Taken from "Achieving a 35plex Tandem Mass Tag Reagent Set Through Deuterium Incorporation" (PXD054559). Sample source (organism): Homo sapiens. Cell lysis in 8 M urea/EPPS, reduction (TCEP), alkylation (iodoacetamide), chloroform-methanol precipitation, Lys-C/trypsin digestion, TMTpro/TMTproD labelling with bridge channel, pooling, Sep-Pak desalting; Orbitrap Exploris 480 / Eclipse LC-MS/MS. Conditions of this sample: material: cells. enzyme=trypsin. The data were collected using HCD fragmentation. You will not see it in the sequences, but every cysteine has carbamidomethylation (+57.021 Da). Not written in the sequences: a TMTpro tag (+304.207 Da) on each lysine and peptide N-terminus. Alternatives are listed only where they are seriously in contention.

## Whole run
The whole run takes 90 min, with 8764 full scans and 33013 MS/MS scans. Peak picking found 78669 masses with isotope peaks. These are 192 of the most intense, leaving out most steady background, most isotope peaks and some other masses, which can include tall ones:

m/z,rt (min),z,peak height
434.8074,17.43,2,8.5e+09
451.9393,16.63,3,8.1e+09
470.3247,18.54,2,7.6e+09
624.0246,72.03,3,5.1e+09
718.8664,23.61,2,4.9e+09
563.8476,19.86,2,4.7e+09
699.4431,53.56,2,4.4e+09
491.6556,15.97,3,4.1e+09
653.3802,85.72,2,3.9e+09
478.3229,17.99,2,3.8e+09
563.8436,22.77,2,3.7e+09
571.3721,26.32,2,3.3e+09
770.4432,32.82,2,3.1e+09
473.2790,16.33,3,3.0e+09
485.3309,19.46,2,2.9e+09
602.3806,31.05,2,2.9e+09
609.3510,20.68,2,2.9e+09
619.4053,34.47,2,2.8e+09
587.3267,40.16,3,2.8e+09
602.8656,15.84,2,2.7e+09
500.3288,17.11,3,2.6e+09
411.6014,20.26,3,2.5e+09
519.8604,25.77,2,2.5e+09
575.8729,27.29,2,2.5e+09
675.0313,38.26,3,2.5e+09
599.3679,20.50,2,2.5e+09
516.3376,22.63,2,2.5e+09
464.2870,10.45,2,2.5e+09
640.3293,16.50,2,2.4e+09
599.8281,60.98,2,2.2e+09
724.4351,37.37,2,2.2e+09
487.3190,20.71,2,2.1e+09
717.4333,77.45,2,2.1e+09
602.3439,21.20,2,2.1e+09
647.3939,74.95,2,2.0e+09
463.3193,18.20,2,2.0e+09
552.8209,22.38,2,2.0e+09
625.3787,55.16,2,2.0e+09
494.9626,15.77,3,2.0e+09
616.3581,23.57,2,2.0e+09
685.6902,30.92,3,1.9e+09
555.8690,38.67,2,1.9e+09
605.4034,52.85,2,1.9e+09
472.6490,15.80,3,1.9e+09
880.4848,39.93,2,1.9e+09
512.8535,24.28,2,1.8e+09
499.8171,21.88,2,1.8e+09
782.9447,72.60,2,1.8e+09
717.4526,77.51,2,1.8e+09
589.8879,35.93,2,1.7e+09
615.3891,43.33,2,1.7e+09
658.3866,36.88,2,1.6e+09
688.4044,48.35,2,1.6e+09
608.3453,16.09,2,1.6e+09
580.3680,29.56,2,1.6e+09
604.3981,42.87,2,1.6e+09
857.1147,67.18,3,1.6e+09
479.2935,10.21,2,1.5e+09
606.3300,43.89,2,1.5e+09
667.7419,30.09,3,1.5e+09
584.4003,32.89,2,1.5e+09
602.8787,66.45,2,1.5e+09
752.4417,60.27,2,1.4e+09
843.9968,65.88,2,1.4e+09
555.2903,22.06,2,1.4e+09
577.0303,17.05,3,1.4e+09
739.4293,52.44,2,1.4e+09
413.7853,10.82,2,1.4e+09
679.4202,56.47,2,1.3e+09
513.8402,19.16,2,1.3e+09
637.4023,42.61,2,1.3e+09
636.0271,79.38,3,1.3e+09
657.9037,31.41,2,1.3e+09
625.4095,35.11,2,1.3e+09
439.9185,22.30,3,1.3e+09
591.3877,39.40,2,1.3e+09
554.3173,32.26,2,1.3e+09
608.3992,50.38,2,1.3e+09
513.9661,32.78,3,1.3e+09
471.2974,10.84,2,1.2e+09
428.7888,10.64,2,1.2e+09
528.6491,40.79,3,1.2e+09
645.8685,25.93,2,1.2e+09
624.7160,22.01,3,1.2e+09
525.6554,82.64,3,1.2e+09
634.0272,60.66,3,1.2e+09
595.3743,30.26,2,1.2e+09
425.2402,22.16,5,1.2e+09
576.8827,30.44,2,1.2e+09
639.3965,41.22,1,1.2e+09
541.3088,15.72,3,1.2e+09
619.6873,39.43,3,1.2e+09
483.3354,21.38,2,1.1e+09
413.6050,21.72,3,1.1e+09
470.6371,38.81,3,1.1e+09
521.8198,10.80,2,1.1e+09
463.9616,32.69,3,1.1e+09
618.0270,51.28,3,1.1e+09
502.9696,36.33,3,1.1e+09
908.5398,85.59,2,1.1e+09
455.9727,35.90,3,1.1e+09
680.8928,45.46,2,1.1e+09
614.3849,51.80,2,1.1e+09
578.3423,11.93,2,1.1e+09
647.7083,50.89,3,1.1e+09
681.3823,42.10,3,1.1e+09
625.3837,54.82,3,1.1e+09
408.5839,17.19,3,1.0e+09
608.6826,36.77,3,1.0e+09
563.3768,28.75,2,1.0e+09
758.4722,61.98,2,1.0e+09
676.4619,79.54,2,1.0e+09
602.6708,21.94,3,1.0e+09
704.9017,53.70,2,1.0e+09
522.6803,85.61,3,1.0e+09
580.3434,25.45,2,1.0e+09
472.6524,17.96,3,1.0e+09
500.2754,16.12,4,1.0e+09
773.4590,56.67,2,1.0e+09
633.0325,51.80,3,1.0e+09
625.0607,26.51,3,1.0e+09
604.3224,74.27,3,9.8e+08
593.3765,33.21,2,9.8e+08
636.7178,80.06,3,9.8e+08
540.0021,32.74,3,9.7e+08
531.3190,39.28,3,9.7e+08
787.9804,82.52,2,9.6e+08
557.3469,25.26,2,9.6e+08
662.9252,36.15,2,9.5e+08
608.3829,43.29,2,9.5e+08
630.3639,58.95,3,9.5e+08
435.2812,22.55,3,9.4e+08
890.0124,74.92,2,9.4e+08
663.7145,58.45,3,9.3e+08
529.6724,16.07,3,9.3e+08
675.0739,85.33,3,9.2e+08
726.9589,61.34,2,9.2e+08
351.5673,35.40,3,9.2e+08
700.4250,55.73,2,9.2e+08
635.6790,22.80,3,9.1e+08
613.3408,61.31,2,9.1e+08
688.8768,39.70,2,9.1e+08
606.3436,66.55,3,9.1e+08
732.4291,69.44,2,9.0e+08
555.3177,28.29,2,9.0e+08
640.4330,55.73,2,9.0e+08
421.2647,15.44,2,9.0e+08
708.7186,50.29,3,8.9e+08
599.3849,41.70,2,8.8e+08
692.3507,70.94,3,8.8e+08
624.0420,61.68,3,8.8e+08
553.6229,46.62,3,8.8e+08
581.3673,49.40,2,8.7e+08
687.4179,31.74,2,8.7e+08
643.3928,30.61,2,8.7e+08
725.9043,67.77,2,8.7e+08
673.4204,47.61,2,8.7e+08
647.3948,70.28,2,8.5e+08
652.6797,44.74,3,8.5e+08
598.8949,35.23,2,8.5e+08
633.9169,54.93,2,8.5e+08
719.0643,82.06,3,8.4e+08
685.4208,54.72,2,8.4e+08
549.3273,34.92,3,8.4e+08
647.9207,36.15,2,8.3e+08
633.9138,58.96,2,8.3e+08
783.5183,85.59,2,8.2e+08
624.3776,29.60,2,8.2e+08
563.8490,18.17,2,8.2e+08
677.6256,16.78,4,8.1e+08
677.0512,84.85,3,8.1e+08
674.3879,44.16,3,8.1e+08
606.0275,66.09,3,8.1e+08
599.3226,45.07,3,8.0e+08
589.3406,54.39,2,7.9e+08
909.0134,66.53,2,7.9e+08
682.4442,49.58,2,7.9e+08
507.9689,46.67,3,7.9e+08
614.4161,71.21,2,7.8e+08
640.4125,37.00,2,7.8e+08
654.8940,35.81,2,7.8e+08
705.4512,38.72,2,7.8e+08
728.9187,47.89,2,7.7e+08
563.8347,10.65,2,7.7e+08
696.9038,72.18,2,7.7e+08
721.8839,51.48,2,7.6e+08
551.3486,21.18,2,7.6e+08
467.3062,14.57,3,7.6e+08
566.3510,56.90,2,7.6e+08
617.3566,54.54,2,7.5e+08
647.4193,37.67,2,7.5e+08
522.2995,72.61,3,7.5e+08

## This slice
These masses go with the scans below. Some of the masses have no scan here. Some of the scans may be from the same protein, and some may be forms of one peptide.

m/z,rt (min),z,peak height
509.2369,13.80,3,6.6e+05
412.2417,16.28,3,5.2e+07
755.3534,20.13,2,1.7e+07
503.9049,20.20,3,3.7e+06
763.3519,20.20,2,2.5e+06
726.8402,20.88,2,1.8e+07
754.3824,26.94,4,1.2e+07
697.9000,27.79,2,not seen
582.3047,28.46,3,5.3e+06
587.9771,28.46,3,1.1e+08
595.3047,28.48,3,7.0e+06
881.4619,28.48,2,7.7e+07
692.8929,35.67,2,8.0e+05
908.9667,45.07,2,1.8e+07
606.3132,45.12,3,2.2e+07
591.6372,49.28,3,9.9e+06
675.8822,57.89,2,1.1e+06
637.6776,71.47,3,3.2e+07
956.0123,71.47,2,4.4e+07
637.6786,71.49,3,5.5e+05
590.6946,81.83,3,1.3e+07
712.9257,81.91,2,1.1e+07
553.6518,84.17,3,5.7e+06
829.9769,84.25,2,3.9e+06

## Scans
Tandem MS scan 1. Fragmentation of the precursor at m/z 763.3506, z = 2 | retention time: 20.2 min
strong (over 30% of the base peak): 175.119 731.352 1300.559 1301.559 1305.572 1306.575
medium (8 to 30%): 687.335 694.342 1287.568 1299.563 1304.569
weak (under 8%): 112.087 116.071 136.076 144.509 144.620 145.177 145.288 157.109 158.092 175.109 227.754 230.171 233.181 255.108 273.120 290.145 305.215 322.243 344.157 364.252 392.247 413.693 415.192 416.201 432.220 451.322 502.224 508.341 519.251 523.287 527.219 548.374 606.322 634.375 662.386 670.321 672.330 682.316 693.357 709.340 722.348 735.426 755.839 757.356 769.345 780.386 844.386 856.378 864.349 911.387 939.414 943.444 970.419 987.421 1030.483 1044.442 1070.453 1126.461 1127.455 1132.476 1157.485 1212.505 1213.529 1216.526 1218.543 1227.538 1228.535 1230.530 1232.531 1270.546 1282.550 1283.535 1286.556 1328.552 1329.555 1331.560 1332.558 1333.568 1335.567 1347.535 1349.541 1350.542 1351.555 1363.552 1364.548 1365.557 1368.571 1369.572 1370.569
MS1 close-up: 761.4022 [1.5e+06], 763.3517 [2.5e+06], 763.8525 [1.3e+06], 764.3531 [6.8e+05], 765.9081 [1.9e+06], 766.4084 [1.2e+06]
Potential peptides:
- SMM(ox)SSYSAADR 0.65
- SM(ox)MSSYSAADR 0.30
Fragment matches, taking the likeliest candidate:
y1+	175.119
y2+	290.145
y4+	432.220
y5+	519.251
y6+	682.316
y7+	769.345
y8+	856.378
b1+	392.247
b2+	523.287
b3+	670.321
b4+	757.356
b5+	844.386
y1-H2O+	157.109
y1-NH3+	158.092
y2-NH3+	273.120
y3-NH3+	344.157
y4-NH3+	415.192
y5-NH3+	502.224
y9-CH4SO+	939.414
y10-CH4SO+	1070.453
b3-CH4SO+	606.322
b4-CH4SO+	693.357
b5-CH4SO+	780.386
b7-CH4SO+	1030.483
b9-H2O+	1218.543
b10-H2O+	1333.568
a1+	364.252
prec-CH4SO++	731.352
imm(R-NH3)	112.087
imm(Y)	136.076
whole tag	305.215

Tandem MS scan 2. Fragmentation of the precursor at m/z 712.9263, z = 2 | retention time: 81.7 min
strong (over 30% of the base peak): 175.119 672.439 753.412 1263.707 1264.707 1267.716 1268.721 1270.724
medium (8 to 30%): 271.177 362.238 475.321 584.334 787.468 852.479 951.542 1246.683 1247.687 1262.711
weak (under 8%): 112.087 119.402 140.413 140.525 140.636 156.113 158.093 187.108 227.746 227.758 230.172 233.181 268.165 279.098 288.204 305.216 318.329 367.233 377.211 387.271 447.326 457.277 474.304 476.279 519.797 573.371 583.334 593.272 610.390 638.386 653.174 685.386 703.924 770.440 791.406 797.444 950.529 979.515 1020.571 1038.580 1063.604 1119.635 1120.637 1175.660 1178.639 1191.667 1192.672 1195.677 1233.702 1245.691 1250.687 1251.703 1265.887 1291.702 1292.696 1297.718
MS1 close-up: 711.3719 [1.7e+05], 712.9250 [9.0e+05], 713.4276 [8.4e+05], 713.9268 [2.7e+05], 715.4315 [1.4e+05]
Potential peptides:
- GLYDVVSVLR 0.99
Fragment matches:
y1+	175.119
y2+	288.204
y3+	387.271
y4+	474.304
y5+	573.371
y6+	672.439
y7+	787.468
y8+	950.529
y9+	1063.604
b1+	362.238
b2+	475.321
b3+	638.386
b4+	753.412
b5+	852.479
b6+	951.542
b7+	1038.580
y1-NH3+	158.093
y2-NH3+	271.177
y4-NH3+	457.277
y7-NH3+	770.440
b7-H2O+	1020.571
b8-H2O+	1119.635
a2+	447.326
a3+	610.390
prec-H2O++	703.924
imm(R-NH3)	112.087
whole tag	305.216

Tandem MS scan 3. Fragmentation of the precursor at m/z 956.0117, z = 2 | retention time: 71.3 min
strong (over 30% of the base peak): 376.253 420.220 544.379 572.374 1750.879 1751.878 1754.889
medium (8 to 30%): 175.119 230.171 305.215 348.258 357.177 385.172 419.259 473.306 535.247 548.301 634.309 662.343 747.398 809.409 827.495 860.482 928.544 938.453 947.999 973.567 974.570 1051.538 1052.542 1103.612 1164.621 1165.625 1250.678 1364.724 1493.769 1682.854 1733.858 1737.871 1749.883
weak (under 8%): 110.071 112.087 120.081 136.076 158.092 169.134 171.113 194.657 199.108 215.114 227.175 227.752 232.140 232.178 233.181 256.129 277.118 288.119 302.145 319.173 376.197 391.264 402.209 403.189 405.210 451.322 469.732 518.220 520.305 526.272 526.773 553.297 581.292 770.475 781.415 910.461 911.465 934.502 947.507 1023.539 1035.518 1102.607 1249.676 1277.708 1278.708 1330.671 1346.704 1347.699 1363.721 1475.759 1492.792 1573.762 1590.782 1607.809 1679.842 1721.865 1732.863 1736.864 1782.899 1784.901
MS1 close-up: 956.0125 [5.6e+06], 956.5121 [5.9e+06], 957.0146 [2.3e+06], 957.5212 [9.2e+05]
Potential peptides:
- NENFEIIIVDTSGR 0.99
Fragment matches:
y1+	175.119
y2+	232.140
y3+	319.173
y4+	420.220
y5+	535.247
y6+	634.309
y7+	747.398
y8+	860.482
y9+	973.567
y10+	1102.607
y11+	1249.676
y12+	1363.721
b1+	419.259
b2+	548.301
b3+	662.343
b4+	809.409
b5+	938.453
b6+	1051.538
b7+	1164.621
b8+	1277.708
y1-NH3+	158.092
y2-NH3+	215.114
y3-NH3+	302.145
y4-H2O+	402.209
y4-NH3+	403.189
y5-NH3+	518.220
y12-NH3+	1346.704
a1+	391.264
a2+	520.305
a4+	781.415
a5+	910.461
a6+	1023.539
imm(R-NH3)	112.087
imm(F)	120.081
whole tag	305.215
a5+ iso1	911.465
y9+ iso1	974.570
b6+ iso1	1052.542

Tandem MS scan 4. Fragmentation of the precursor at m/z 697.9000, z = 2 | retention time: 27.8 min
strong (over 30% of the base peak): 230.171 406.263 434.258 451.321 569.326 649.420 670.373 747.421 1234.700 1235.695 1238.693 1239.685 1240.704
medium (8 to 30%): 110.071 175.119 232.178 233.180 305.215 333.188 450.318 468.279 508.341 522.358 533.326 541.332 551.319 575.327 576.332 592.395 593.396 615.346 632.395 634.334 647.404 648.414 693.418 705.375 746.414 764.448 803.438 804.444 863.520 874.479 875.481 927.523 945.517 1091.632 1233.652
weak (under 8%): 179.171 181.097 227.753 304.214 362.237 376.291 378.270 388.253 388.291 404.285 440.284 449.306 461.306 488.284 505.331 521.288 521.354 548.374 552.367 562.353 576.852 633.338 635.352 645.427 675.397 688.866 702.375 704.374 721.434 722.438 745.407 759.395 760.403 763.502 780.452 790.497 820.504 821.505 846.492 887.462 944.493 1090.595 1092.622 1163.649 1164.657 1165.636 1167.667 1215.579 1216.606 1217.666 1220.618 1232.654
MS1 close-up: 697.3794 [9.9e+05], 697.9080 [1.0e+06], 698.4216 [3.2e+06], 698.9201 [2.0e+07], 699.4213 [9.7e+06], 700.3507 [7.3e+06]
Potential peptides:
- YFSGQGK 0.90
Fragment matches:
y1+	451.321
y2+	508.341
y4+	693.418
y5+	780.452
y6+	927.523
b1+	468.279
b2+	615.346
b3+	702.375
b4+	759.395
b5+	887.462
b6+	944.493
a1+	440.284
whole tag	305.215

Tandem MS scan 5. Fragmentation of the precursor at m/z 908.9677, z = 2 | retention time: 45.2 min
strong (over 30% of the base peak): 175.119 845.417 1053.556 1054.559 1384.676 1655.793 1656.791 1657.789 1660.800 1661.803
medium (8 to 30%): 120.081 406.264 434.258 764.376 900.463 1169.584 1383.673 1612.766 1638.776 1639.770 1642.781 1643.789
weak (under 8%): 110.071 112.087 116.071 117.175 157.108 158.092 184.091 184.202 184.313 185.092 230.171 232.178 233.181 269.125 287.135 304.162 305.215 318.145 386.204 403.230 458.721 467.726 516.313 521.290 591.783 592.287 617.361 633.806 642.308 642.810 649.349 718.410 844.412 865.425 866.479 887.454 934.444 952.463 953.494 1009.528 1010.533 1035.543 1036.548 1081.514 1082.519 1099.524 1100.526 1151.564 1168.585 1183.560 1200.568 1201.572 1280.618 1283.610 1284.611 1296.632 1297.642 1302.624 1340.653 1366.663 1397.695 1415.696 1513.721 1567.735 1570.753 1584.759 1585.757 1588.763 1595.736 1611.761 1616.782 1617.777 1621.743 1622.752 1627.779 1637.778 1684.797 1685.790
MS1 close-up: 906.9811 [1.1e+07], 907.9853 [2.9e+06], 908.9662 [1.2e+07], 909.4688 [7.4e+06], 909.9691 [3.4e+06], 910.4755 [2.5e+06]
Potential peptides:
- ESQDTSFTTLVER 0.99
Fragment matches:
y1+	175.119
y2+	304.162
y3+	403.230
y4+	516.313
y5+	617.361
y6+	718.410
y9+	1053.556
y10+	1168.585
y11+	1296.632
y12+	1383.673
b1+	434.258
b2+	521.290
b3+	649.349
b4+	764.376
b5+	865.425
b6+	952.463
b7+	1099.524
b8+	1200.568
y1-H2O+	157.108
y1-NH3+	158.092
y2-NH3+	287.135
y3-NH3+	386.204
y9-H2O+	1035.543
y10-NH3+	1151.564
b6-H2O+	934.444
b7-H2O+	1081.514
b9-H2O+	1283.610
a1+	406.264
imm(R-NH3)	112.087
imm(F)	120.081
whole tag	305.215
b7-H2O+ iso1	1082.519
b8+ iso1	1201.572

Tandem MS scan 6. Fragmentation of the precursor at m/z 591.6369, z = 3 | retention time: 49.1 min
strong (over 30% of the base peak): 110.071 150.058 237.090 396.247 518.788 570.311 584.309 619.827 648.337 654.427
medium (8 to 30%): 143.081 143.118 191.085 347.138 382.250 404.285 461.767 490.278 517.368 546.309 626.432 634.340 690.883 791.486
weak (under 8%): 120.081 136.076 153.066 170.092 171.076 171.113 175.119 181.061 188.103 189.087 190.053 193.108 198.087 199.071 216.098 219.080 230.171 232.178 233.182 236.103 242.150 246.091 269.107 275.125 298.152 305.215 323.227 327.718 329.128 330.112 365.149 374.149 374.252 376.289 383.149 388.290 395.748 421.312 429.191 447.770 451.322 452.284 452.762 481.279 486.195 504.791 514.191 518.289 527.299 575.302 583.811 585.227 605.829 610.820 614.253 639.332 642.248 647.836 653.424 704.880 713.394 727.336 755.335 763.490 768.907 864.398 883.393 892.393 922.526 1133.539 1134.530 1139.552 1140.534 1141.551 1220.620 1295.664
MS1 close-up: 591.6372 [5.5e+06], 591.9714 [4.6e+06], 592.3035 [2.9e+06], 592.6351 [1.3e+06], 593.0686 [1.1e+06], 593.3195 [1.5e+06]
Potential peptides:
- VLHHMGGMAGLQSM 0.99
Fragment matches:
y1+	150.058
y2+	237.090
y3+	365.149
b1+	404.285
b2+	517.368
b3+	654.427
b3++	327.718
b4+	791.486
b4++	396.247
b5+	922.526
b5++	461.767
b6++	490.278
b7++	518.788
b8++	584.309
b9++	619.827
b10+	1295.664
b10++	648.337
b11++	704.880
b12++	768.907
y2-H2O+	219.080
y3-H2O+	347.138
b5-H2O++	452.762
b8-H2O++	575.302
b9-H2O++	610.820
b10-H2O++	639.332
a1+	376.289
a3+	626.432
a4+	763.490
GL-CO internal	143.118
GL internal	171.113
QS-CO internal	188.103
QS-H2O internal	198.087
QS internal	216.098
LQ internal	242.150
MGG internal	246.091
HM internal	269.107
HH internal	275.125
HMGG internal	383.149
imm(H)	110.071
whole tag	305.215

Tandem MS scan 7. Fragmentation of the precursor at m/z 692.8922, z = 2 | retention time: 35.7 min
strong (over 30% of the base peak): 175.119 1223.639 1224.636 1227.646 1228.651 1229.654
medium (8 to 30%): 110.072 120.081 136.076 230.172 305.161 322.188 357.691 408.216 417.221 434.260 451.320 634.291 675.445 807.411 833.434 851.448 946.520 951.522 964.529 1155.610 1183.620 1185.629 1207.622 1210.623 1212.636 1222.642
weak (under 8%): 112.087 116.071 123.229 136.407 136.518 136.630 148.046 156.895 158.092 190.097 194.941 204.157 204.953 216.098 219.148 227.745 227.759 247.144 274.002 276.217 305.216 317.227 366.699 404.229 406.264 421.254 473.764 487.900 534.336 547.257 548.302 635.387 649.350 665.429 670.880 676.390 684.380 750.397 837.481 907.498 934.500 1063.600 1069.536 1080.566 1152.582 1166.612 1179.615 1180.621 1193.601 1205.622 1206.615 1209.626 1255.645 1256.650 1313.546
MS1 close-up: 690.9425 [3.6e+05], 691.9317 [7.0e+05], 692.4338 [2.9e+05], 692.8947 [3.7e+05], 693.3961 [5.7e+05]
Potential peptides:
- ENTTTIVFR 0.99
Fragment matches:
y1+	175.119
y2+	322.188
y3+	421.254
y4+	534.336
y5+	635.387
y7+	837.481
y8+	951.522
b1+	434.260
b2+	548.302
b3+	649.350
b4+	750.397
b5+	851.448
b6+	964.529
b7+	1063.600
y1-NH3+	158.092
y2-NH3+	305.161
y3-NH3+	404.229
y8-NH3+	934.500
b5-H2O+	833.434
b6-H2O+	946.520
a1+	406.264
prec-NH3++	684.380
imm(R-NH3)	112.087
imm(F)	120.081
whole tag	305.216

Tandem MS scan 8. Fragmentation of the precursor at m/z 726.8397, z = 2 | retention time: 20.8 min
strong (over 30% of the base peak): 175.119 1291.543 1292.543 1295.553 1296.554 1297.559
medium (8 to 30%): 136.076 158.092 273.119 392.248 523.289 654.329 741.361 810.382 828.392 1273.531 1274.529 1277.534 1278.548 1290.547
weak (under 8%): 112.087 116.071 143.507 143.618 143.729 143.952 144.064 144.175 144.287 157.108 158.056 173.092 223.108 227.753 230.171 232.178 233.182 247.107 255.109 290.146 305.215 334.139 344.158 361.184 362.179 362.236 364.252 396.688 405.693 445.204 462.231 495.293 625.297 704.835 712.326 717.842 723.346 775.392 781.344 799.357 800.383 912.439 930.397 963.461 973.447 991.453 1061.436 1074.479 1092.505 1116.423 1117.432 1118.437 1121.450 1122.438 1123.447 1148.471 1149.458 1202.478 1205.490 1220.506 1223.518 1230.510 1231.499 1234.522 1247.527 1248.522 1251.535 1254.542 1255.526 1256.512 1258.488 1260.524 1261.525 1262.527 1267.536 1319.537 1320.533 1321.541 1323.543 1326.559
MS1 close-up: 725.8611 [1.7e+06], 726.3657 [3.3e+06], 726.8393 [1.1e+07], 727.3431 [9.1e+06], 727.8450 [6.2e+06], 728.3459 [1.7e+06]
Potential peptides:
- SMMSSYTADR 0.90
Fragment matches:
y1+	175.119
y2+	290.146
y3+	361.184
y4+	462.231
y5+	625.297
y6+	712.326
y7+	799.357
y8+	930.397
y9+	1061.436
b1+	392.248
b2+	523.289
b3+	654.329
b4+	741.361
b5+	828.392
b6+	991.453
b7+	1092.505
y1-H2O+	157.108
y1-NH3+	158.092
y2-NH3+	273.119
y3-NH3+	344.158
y4-NH3+	445.204
y7-H2O+	781.344
b4-H2O+	723.346
b5-H2O+	810.382
b6-H2O+	973.447
a1+	364.252
a2+	495.293
a6+	963.461
prec-H2O++	717.842
imm(R-NH3)	112.087
imm(Y)	136.076
whole tag	305.215

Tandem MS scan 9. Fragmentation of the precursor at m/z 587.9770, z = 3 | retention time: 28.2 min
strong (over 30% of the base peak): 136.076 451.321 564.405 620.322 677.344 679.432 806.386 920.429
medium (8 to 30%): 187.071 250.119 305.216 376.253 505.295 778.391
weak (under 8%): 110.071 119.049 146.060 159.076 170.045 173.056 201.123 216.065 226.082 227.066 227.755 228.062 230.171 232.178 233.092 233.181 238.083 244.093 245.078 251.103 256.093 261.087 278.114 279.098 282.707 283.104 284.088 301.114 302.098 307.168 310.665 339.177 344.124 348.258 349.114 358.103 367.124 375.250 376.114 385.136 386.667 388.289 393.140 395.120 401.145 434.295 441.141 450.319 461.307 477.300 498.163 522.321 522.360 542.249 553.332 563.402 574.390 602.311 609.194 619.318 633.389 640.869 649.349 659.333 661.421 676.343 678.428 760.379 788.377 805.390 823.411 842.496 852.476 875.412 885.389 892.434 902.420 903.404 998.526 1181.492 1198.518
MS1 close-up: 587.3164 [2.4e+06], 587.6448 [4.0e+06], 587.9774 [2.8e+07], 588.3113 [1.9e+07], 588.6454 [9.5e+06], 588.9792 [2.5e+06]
Potential peptides:
- AEDGENYDIK 0.99
Fragment matches:
y1+	451.321
y2+	564.405
y2++	282.707
y3+	679.432
y4+	842.496
b1+	376.253
b2+	505.295
b3+	620.322
b4+	677.344
b5+	806.386
b6+	920.429
b8+	1198.518
y1-NH3+	434.295
y3-H2O+	661.421
b3-H2O+	602.311
b4-H2O+	659.333
b5-H2O+	788.377
b6-H2O+	902.420
b6-NH3+	903.404
b8-NH3+	1181.492
a1+	348.258
a2+	477.300
a4+	649.349
a5+	778.391
a6+	892.434
GE-CO internal	159.076
DG internal	173.056
GE internal	187.071
EN-H2O internal	226.082
ED-H2O internal	227.066
EN internal	244.093
ED internal	245.078
NY-CO internal	250.119
YD-CO internal	251.103
NY internal	278.114
YD internal	279.098
GEN-H2O internal	283.104
EDG-H2O internal	284.088
GEN internal	301.114
EDG internal	302.098
NYD internal	393.140
imm(Y)	136.076
whole tag	305.216

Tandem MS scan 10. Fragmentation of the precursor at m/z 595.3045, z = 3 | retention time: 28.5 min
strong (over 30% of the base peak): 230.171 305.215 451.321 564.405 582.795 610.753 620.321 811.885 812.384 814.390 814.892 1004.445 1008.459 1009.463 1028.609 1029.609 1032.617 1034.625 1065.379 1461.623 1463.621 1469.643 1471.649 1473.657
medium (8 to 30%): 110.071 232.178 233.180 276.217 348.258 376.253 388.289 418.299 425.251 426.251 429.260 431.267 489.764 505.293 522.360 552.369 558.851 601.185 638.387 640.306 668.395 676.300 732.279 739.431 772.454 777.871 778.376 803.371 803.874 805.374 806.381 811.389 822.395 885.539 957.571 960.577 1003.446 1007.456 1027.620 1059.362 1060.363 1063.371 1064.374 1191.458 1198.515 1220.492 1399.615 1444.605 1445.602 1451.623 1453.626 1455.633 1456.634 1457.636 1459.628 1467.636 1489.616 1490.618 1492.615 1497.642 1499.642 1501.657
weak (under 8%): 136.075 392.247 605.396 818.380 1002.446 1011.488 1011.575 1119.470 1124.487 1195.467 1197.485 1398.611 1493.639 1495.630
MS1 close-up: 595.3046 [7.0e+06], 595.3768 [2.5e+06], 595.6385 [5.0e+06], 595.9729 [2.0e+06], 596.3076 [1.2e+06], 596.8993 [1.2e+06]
Potential peptides:
- AEDGENYDIK with a sodium ion in place of a proton (+21.982 Da) (unlocalised) 0.40
Fragment matches:
y1+	451.321
y2+	564.405
y5++	489.764
y7++	582.795
y8++	640.306
b1+	376.253
b2+	505.293
b3+	620.321
b5+	806.381
b8+	1220.492
a1+	348.258
imm(Y)	136.075
whole tag	305.215

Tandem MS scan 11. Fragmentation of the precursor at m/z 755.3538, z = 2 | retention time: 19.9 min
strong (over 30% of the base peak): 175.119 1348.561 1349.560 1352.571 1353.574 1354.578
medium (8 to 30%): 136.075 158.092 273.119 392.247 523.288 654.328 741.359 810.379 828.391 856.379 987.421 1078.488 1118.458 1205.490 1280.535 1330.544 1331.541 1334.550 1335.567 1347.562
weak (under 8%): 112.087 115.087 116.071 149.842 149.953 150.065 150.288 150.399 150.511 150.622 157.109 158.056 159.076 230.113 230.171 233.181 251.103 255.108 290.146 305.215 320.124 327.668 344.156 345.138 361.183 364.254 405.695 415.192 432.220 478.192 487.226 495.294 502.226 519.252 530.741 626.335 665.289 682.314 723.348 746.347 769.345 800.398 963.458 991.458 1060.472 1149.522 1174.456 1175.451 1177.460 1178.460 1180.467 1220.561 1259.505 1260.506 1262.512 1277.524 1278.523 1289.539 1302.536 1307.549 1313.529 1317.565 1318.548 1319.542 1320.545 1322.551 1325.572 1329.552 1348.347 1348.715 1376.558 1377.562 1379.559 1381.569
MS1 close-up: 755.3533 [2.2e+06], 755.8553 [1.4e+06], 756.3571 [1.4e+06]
Potential peptides:
- SMMSSYSAADR 0.99
Fragment matches:
y1+	175.119
y2+	290.146
y3+	361.183
y4+	432.220
y5+	519.252
y6+	682.314
y7+	769.345
y8+	856.379
y9+	987.421
y10+	1118.458
b1+	392.247
b2+	523.288
b3+	654.328
b4+	741.359
b5+	828.391
b6+	991.458
b7+	1078.488
b8+	1149.522
b9+	1220.561
y1-H2O+	157.109
y1-NH3+	158.092
y2-NH3+	273.119
y3-NH3+	344.156
y4-NH3+	415.192
y5-NH3+	502.226
y6-NH3+	665.289
b4-H2O+	723.348
b5-H2O+	810.379
b7-H2O+	1060.472
b10-H2O+	1317.565
a1+	364.254
a2+	495.294
a3+	626.335
a5+	800.398
a6+	963.458
prec-H2O++	746.347
SAA internal	230.113
SAAD internal	345.138
imm(R-NH3)	112.087
imm(Y)	136.075
whole tag	305.215

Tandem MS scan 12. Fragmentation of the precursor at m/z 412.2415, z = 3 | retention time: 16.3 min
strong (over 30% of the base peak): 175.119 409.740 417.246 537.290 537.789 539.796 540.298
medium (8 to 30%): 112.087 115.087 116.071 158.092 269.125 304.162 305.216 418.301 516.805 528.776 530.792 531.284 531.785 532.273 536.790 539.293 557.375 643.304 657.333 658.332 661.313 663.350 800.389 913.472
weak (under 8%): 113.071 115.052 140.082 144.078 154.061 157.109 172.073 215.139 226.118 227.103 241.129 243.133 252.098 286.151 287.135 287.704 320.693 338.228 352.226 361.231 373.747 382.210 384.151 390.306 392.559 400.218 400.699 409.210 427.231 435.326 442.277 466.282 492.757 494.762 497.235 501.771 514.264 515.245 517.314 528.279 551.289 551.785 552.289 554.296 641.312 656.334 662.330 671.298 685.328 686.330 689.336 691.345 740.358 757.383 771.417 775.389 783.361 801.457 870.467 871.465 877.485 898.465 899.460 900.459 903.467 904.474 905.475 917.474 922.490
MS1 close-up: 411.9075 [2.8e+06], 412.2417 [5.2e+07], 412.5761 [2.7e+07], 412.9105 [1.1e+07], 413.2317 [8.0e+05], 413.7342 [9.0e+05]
Potential peptides:
- LREDLER 0.99
Fragment matches:
y1+	175.119
y2+	304.162
y3+	417.246
y4+	532.273
y5+	661.313
y6++	409.210
b1+	418.301
b2++	287.704
b3++	352.226
b4++	409.740
b5++	466.282
b6++	530.792
y1-H2O+	157.109
y1-NH3+	158.092
y2-H2O+	286.151
y2-NH3+	287.135
y3-NH3+	400.218
y4-H2O+	514.264
y4-NH3+	515.245
y5-H2O+	643.304
y6-NH3+	800.389
y6-NH3++	400.699
b2-NH3+	557.375
b4-NH3+	801.457
a1+	390.306
LE-CO internal	215.139
LE internal	243.133
imm(R-NH3)	112.087
whole tag	305.216

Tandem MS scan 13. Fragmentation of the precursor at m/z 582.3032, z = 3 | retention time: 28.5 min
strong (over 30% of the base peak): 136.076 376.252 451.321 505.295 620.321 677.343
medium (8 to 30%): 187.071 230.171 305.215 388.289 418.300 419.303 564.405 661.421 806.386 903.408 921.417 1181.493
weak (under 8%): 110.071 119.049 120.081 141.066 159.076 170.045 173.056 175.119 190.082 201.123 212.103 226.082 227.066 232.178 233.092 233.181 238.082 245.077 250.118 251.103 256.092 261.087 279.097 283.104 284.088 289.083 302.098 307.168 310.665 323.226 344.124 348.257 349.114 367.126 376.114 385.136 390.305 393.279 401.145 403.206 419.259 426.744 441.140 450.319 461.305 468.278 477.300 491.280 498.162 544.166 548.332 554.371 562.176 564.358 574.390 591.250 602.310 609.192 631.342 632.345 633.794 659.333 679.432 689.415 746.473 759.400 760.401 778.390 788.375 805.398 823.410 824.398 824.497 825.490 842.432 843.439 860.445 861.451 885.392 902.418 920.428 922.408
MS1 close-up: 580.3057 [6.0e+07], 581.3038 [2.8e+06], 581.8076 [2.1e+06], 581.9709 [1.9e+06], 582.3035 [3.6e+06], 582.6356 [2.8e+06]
Against scan 9, the neutral mass is about 17.02 Da lighter. The peaks in common include that scan's b1+, b2+, b3+, b4+, b5+, y1+, y2+ and y3+. Moved by the same mass: scan 9's b6+ to 903.408, b8+ to 1181.493.
Potential peptides:
- AEDGEN(-nh3)YDIK 0.70
Fragment matches:
y1+	451.321
y2+	564.405
y3+	679.432
b1+	376.252
b2+	505.295
b3+	620.321
b4+	677.343
b5+	806.386
b6+	903.408
b8+	1181.493
y3-H2O+	661.421
b3-H2O+	602.310
b4-H2O+	659.333
b5-H2O+	788.375
b6-H2O+	885.392
a1+	348.257
a2+	477.300
a5+	778.390
GE-CO internal	159.076
DG internal	173.056
GE internal	187.071
EN(-nh3) internal	227.066
N(-nh3)Y-CO internal	233.092
ED internal	245.077
YD-CO internal	251.103
N(-nh3)Y internal	261.087
YD internal	279.097
GEN(-nh3) internal	284.088
EDG internal	302.098
N(-nh3)YD internal	376.114
imm(Y)	136.076
whole tag	305.215

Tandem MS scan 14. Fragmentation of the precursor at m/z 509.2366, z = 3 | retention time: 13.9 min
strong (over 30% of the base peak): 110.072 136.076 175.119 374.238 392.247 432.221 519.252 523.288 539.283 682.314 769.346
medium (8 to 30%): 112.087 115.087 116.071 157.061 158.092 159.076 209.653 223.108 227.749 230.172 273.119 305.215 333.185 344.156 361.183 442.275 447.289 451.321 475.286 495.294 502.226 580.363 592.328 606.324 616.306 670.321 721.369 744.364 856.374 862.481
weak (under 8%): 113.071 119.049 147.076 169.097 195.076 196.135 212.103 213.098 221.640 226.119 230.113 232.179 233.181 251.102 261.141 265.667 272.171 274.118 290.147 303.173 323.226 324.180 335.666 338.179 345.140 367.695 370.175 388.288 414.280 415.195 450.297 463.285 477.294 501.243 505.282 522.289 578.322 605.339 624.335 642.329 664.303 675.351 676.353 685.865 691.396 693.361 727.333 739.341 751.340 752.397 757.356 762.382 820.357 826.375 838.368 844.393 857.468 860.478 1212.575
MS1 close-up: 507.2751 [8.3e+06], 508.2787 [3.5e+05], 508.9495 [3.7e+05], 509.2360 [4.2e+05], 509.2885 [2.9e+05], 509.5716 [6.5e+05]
Against scan 11, this peptide measures about 15.99 Da heavier. The peaks in common include that scan's y1+, y2+, y3+, y4+, y5+, y6+, y7+ and y8+. Shifted by that mass: that scan's b3+ to 670.321, b4+ to 757.356, b5+ to 844.393.
Potential peptides:
- SMM(ox)SSYSAADR 0.80
- SM(ox)MSSYSAADR 0.20
Fragment matches, taking the likeliest candidate:
y1+	175.119
y2+	290.147
y3+	361.183
y4+	432.221
y5+	519.252
y6+	682.314
y7+	769.346
y8+	856.374
b1+	392.247
b2+	523.288
b3+	670.321
b4+	757.356
b5+	844.393
y1-NH3+	158.092
y2-NH3+	273.119
y3-NH3+	344.156
y4-NH3+	415.195
y5-H2O+	501.243
y5-NH3+	502.226
y6-H2O+	664.303
y7-H2O+	751.340
y8-H2O+	838.368
b2-H2O+	505.282
b3-CH4SO+	606.324
b4-CH4SO+	693.361
b4-H2O+	739.341
b5-H2O+	826.375
a2+	495.294
a3+	642.329
SA internal	159.076
SAA-H2O internal	212.103
SY-CO internal	223.108
SAA internal	230.113
SY internal	251.102
SAAD internal	345.140
imm(R-NH3)	112.087
imm(Y)	136.076
whole tag	305.215

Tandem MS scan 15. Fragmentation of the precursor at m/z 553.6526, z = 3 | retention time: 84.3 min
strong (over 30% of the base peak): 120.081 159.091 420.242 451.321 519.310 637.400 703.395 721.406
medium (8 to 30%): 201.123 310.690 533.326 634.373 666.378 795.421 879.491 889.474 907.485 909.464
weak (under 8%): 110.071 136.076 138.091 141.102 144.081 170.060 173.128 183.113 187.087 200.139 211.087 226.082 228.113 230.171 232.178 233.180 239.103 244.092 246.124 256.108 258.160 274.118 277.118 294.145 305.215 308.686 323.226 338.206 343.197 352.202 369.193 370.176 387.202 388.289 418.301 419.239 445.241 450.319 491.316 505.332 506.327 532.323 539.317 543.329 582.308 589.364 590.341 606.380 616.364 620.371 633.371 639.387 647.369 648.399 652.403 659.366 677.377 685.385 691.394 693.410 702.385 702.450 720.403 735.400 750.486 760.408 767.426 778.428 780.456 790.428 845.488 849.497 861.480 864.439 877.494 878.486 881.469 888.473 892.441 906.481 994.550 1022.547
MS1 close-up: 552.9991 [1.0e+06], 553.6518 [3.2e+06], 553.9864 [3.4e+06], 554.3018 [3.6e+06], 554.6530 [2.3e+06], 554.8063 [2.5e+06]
Potential peptides:
- DVFENLWK 0.99
Fragment matches:
y1+	451.321
y2+	637.400
y3+	750.486
b1+	420.242
b2+	519.310
b3+	666.378
b4+	795.421
b5+	909.464
b6+	1022.547
y2-NH3+	620.371
y2-NH3++	310.690
b5-NH3+	892.441
a2+	491.316
a4+	767.426
a5+	881.469
a6+	994.550
EN-H2O internal	226.082
EN internal	244.092
FE internal	277.118
imm(F)	120.081
imm(W)	159.091
whole tag	305.215

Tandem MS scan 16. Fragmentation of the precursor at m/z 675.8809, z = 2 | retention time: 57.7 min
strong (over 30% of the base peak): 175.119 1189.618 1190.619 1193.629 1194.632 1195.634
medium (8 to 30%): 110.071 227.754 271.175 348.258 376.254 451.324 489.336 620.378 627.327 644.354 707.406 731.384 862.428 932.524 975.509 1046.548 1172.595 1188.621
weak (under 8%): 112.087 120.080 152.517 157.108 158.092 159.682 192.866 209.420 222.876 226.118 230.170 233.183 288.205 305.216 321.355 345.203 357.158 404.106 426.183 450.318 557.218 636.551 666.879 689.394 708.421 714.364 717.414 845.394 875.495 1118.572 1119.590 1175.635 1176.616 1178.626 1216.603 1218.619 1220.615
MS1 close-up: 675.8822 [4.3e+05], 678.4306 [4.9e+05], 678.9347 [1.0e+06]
Potential peptides:
- ALMSPAGMLR 0.99
Fragment matches:
y1+	175.119
y2+	288.205
y6+	644.354
y7+	731.384
y8+	862.428
y9+	975.509
b1+	376.254
b2+	489.336
b3+	620.378
b4+	707.406
b6+	875.495
b7+	932.524
y1-H2O+	157.108
y1-NH3+	158.092
y2-NH3+	271.175
y6-NH3+	627.327
y7-NH3+	714.364
y8-NH3+	845.394
b4-H2O+	689.394
a1+	348.258
prec-H2O++	666.879
PAG internal	226.118
PAGM internal	357.158
imm(R-NH3)	112.087
whole tag	305.216

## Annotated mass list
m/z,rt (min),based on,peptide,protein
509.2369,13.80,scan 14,SMM(ox)SSYSAADR (site uncertain),SON
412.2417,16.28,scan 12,LREDLER,RPS18 (or a close relative)
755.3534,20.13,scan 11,SMMSSYSAADR,SON
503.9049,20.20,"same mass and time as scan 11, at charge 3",SMMSSYSAADR,SON
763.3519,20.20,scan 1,SMM(ox)SSYSAADR (site uncertain),SON
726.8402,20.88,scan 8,SMMSSYTADR,SON
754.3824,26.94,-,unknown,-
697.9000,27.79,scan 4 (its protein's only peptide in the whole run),YFSGQGK,CDC25C (or a close relative) (rests on one peptide)
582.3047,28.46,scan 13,AEDGEN(-nh3)YDIK (uncertain),"TBCA, if the peptide is right"
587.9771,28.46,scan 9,AEDGENYDIK,TBCA
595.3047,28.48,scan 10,"AEDGENYDIK and a sodium ion in place of a proton (+21.982 Da), position not fixed by the fragments (only a guess)","TBCA, if the peptide is right"
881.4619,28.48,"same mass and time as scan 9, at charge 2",AEDGENYDIK,TBCA
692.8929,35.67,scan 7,ENTTTIVFR,KNTC1
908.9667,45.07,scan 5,ESQDTSFTTLVER,GFPT1
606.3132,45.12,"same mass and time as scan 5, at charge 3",ESQDTSFTTLVER,GFPT1
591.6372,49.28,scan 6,VLHHMGGMAGLQSM,SRP54
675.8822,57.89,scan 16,ALMSPAGMLR,ICOSLG
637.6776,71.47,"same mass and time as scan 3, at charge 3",NENFEIIIVDTSGR,SRP54
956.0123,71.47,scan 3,NENFEIIIVDTSGR,SRP54
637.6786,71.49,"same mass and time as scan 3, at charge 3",NENFEIIIVDTSGR,SRP54
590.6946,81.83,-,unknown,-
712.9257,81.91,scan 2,GLYDVVSVLR,ICOSLG
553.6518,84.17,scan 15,DVFENLWK,KNTC1
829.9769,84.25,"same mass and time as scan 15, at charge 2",DVFENLWK,KNTC1

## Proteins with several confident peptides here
- Scans 1, 8, 11 and 14: 2 peptides of Protein SON (SON, P18583). These scans cover residues 1091-1101 and 1113-1122 of its 2426 residues.
- Scans 2 and 16: 2 peptides of ICOS ligand (ICOSLG, O75144). These scans cover residues 84-93 and 195-204 of its 302 residues.
- Scans 3 and 6: 2 peptides of Signal recognition particle subunit SRP54 (SRP54, P61011). These scans cover residues 181-194 and 470-483 of its 504 residues.
- Scans 7 and 15: 2 peptides of Kinetochore-associated protein 1 (KNTC1, P50748). These scans cover residues 714-722 and 1356-1363 of its 2209 residues.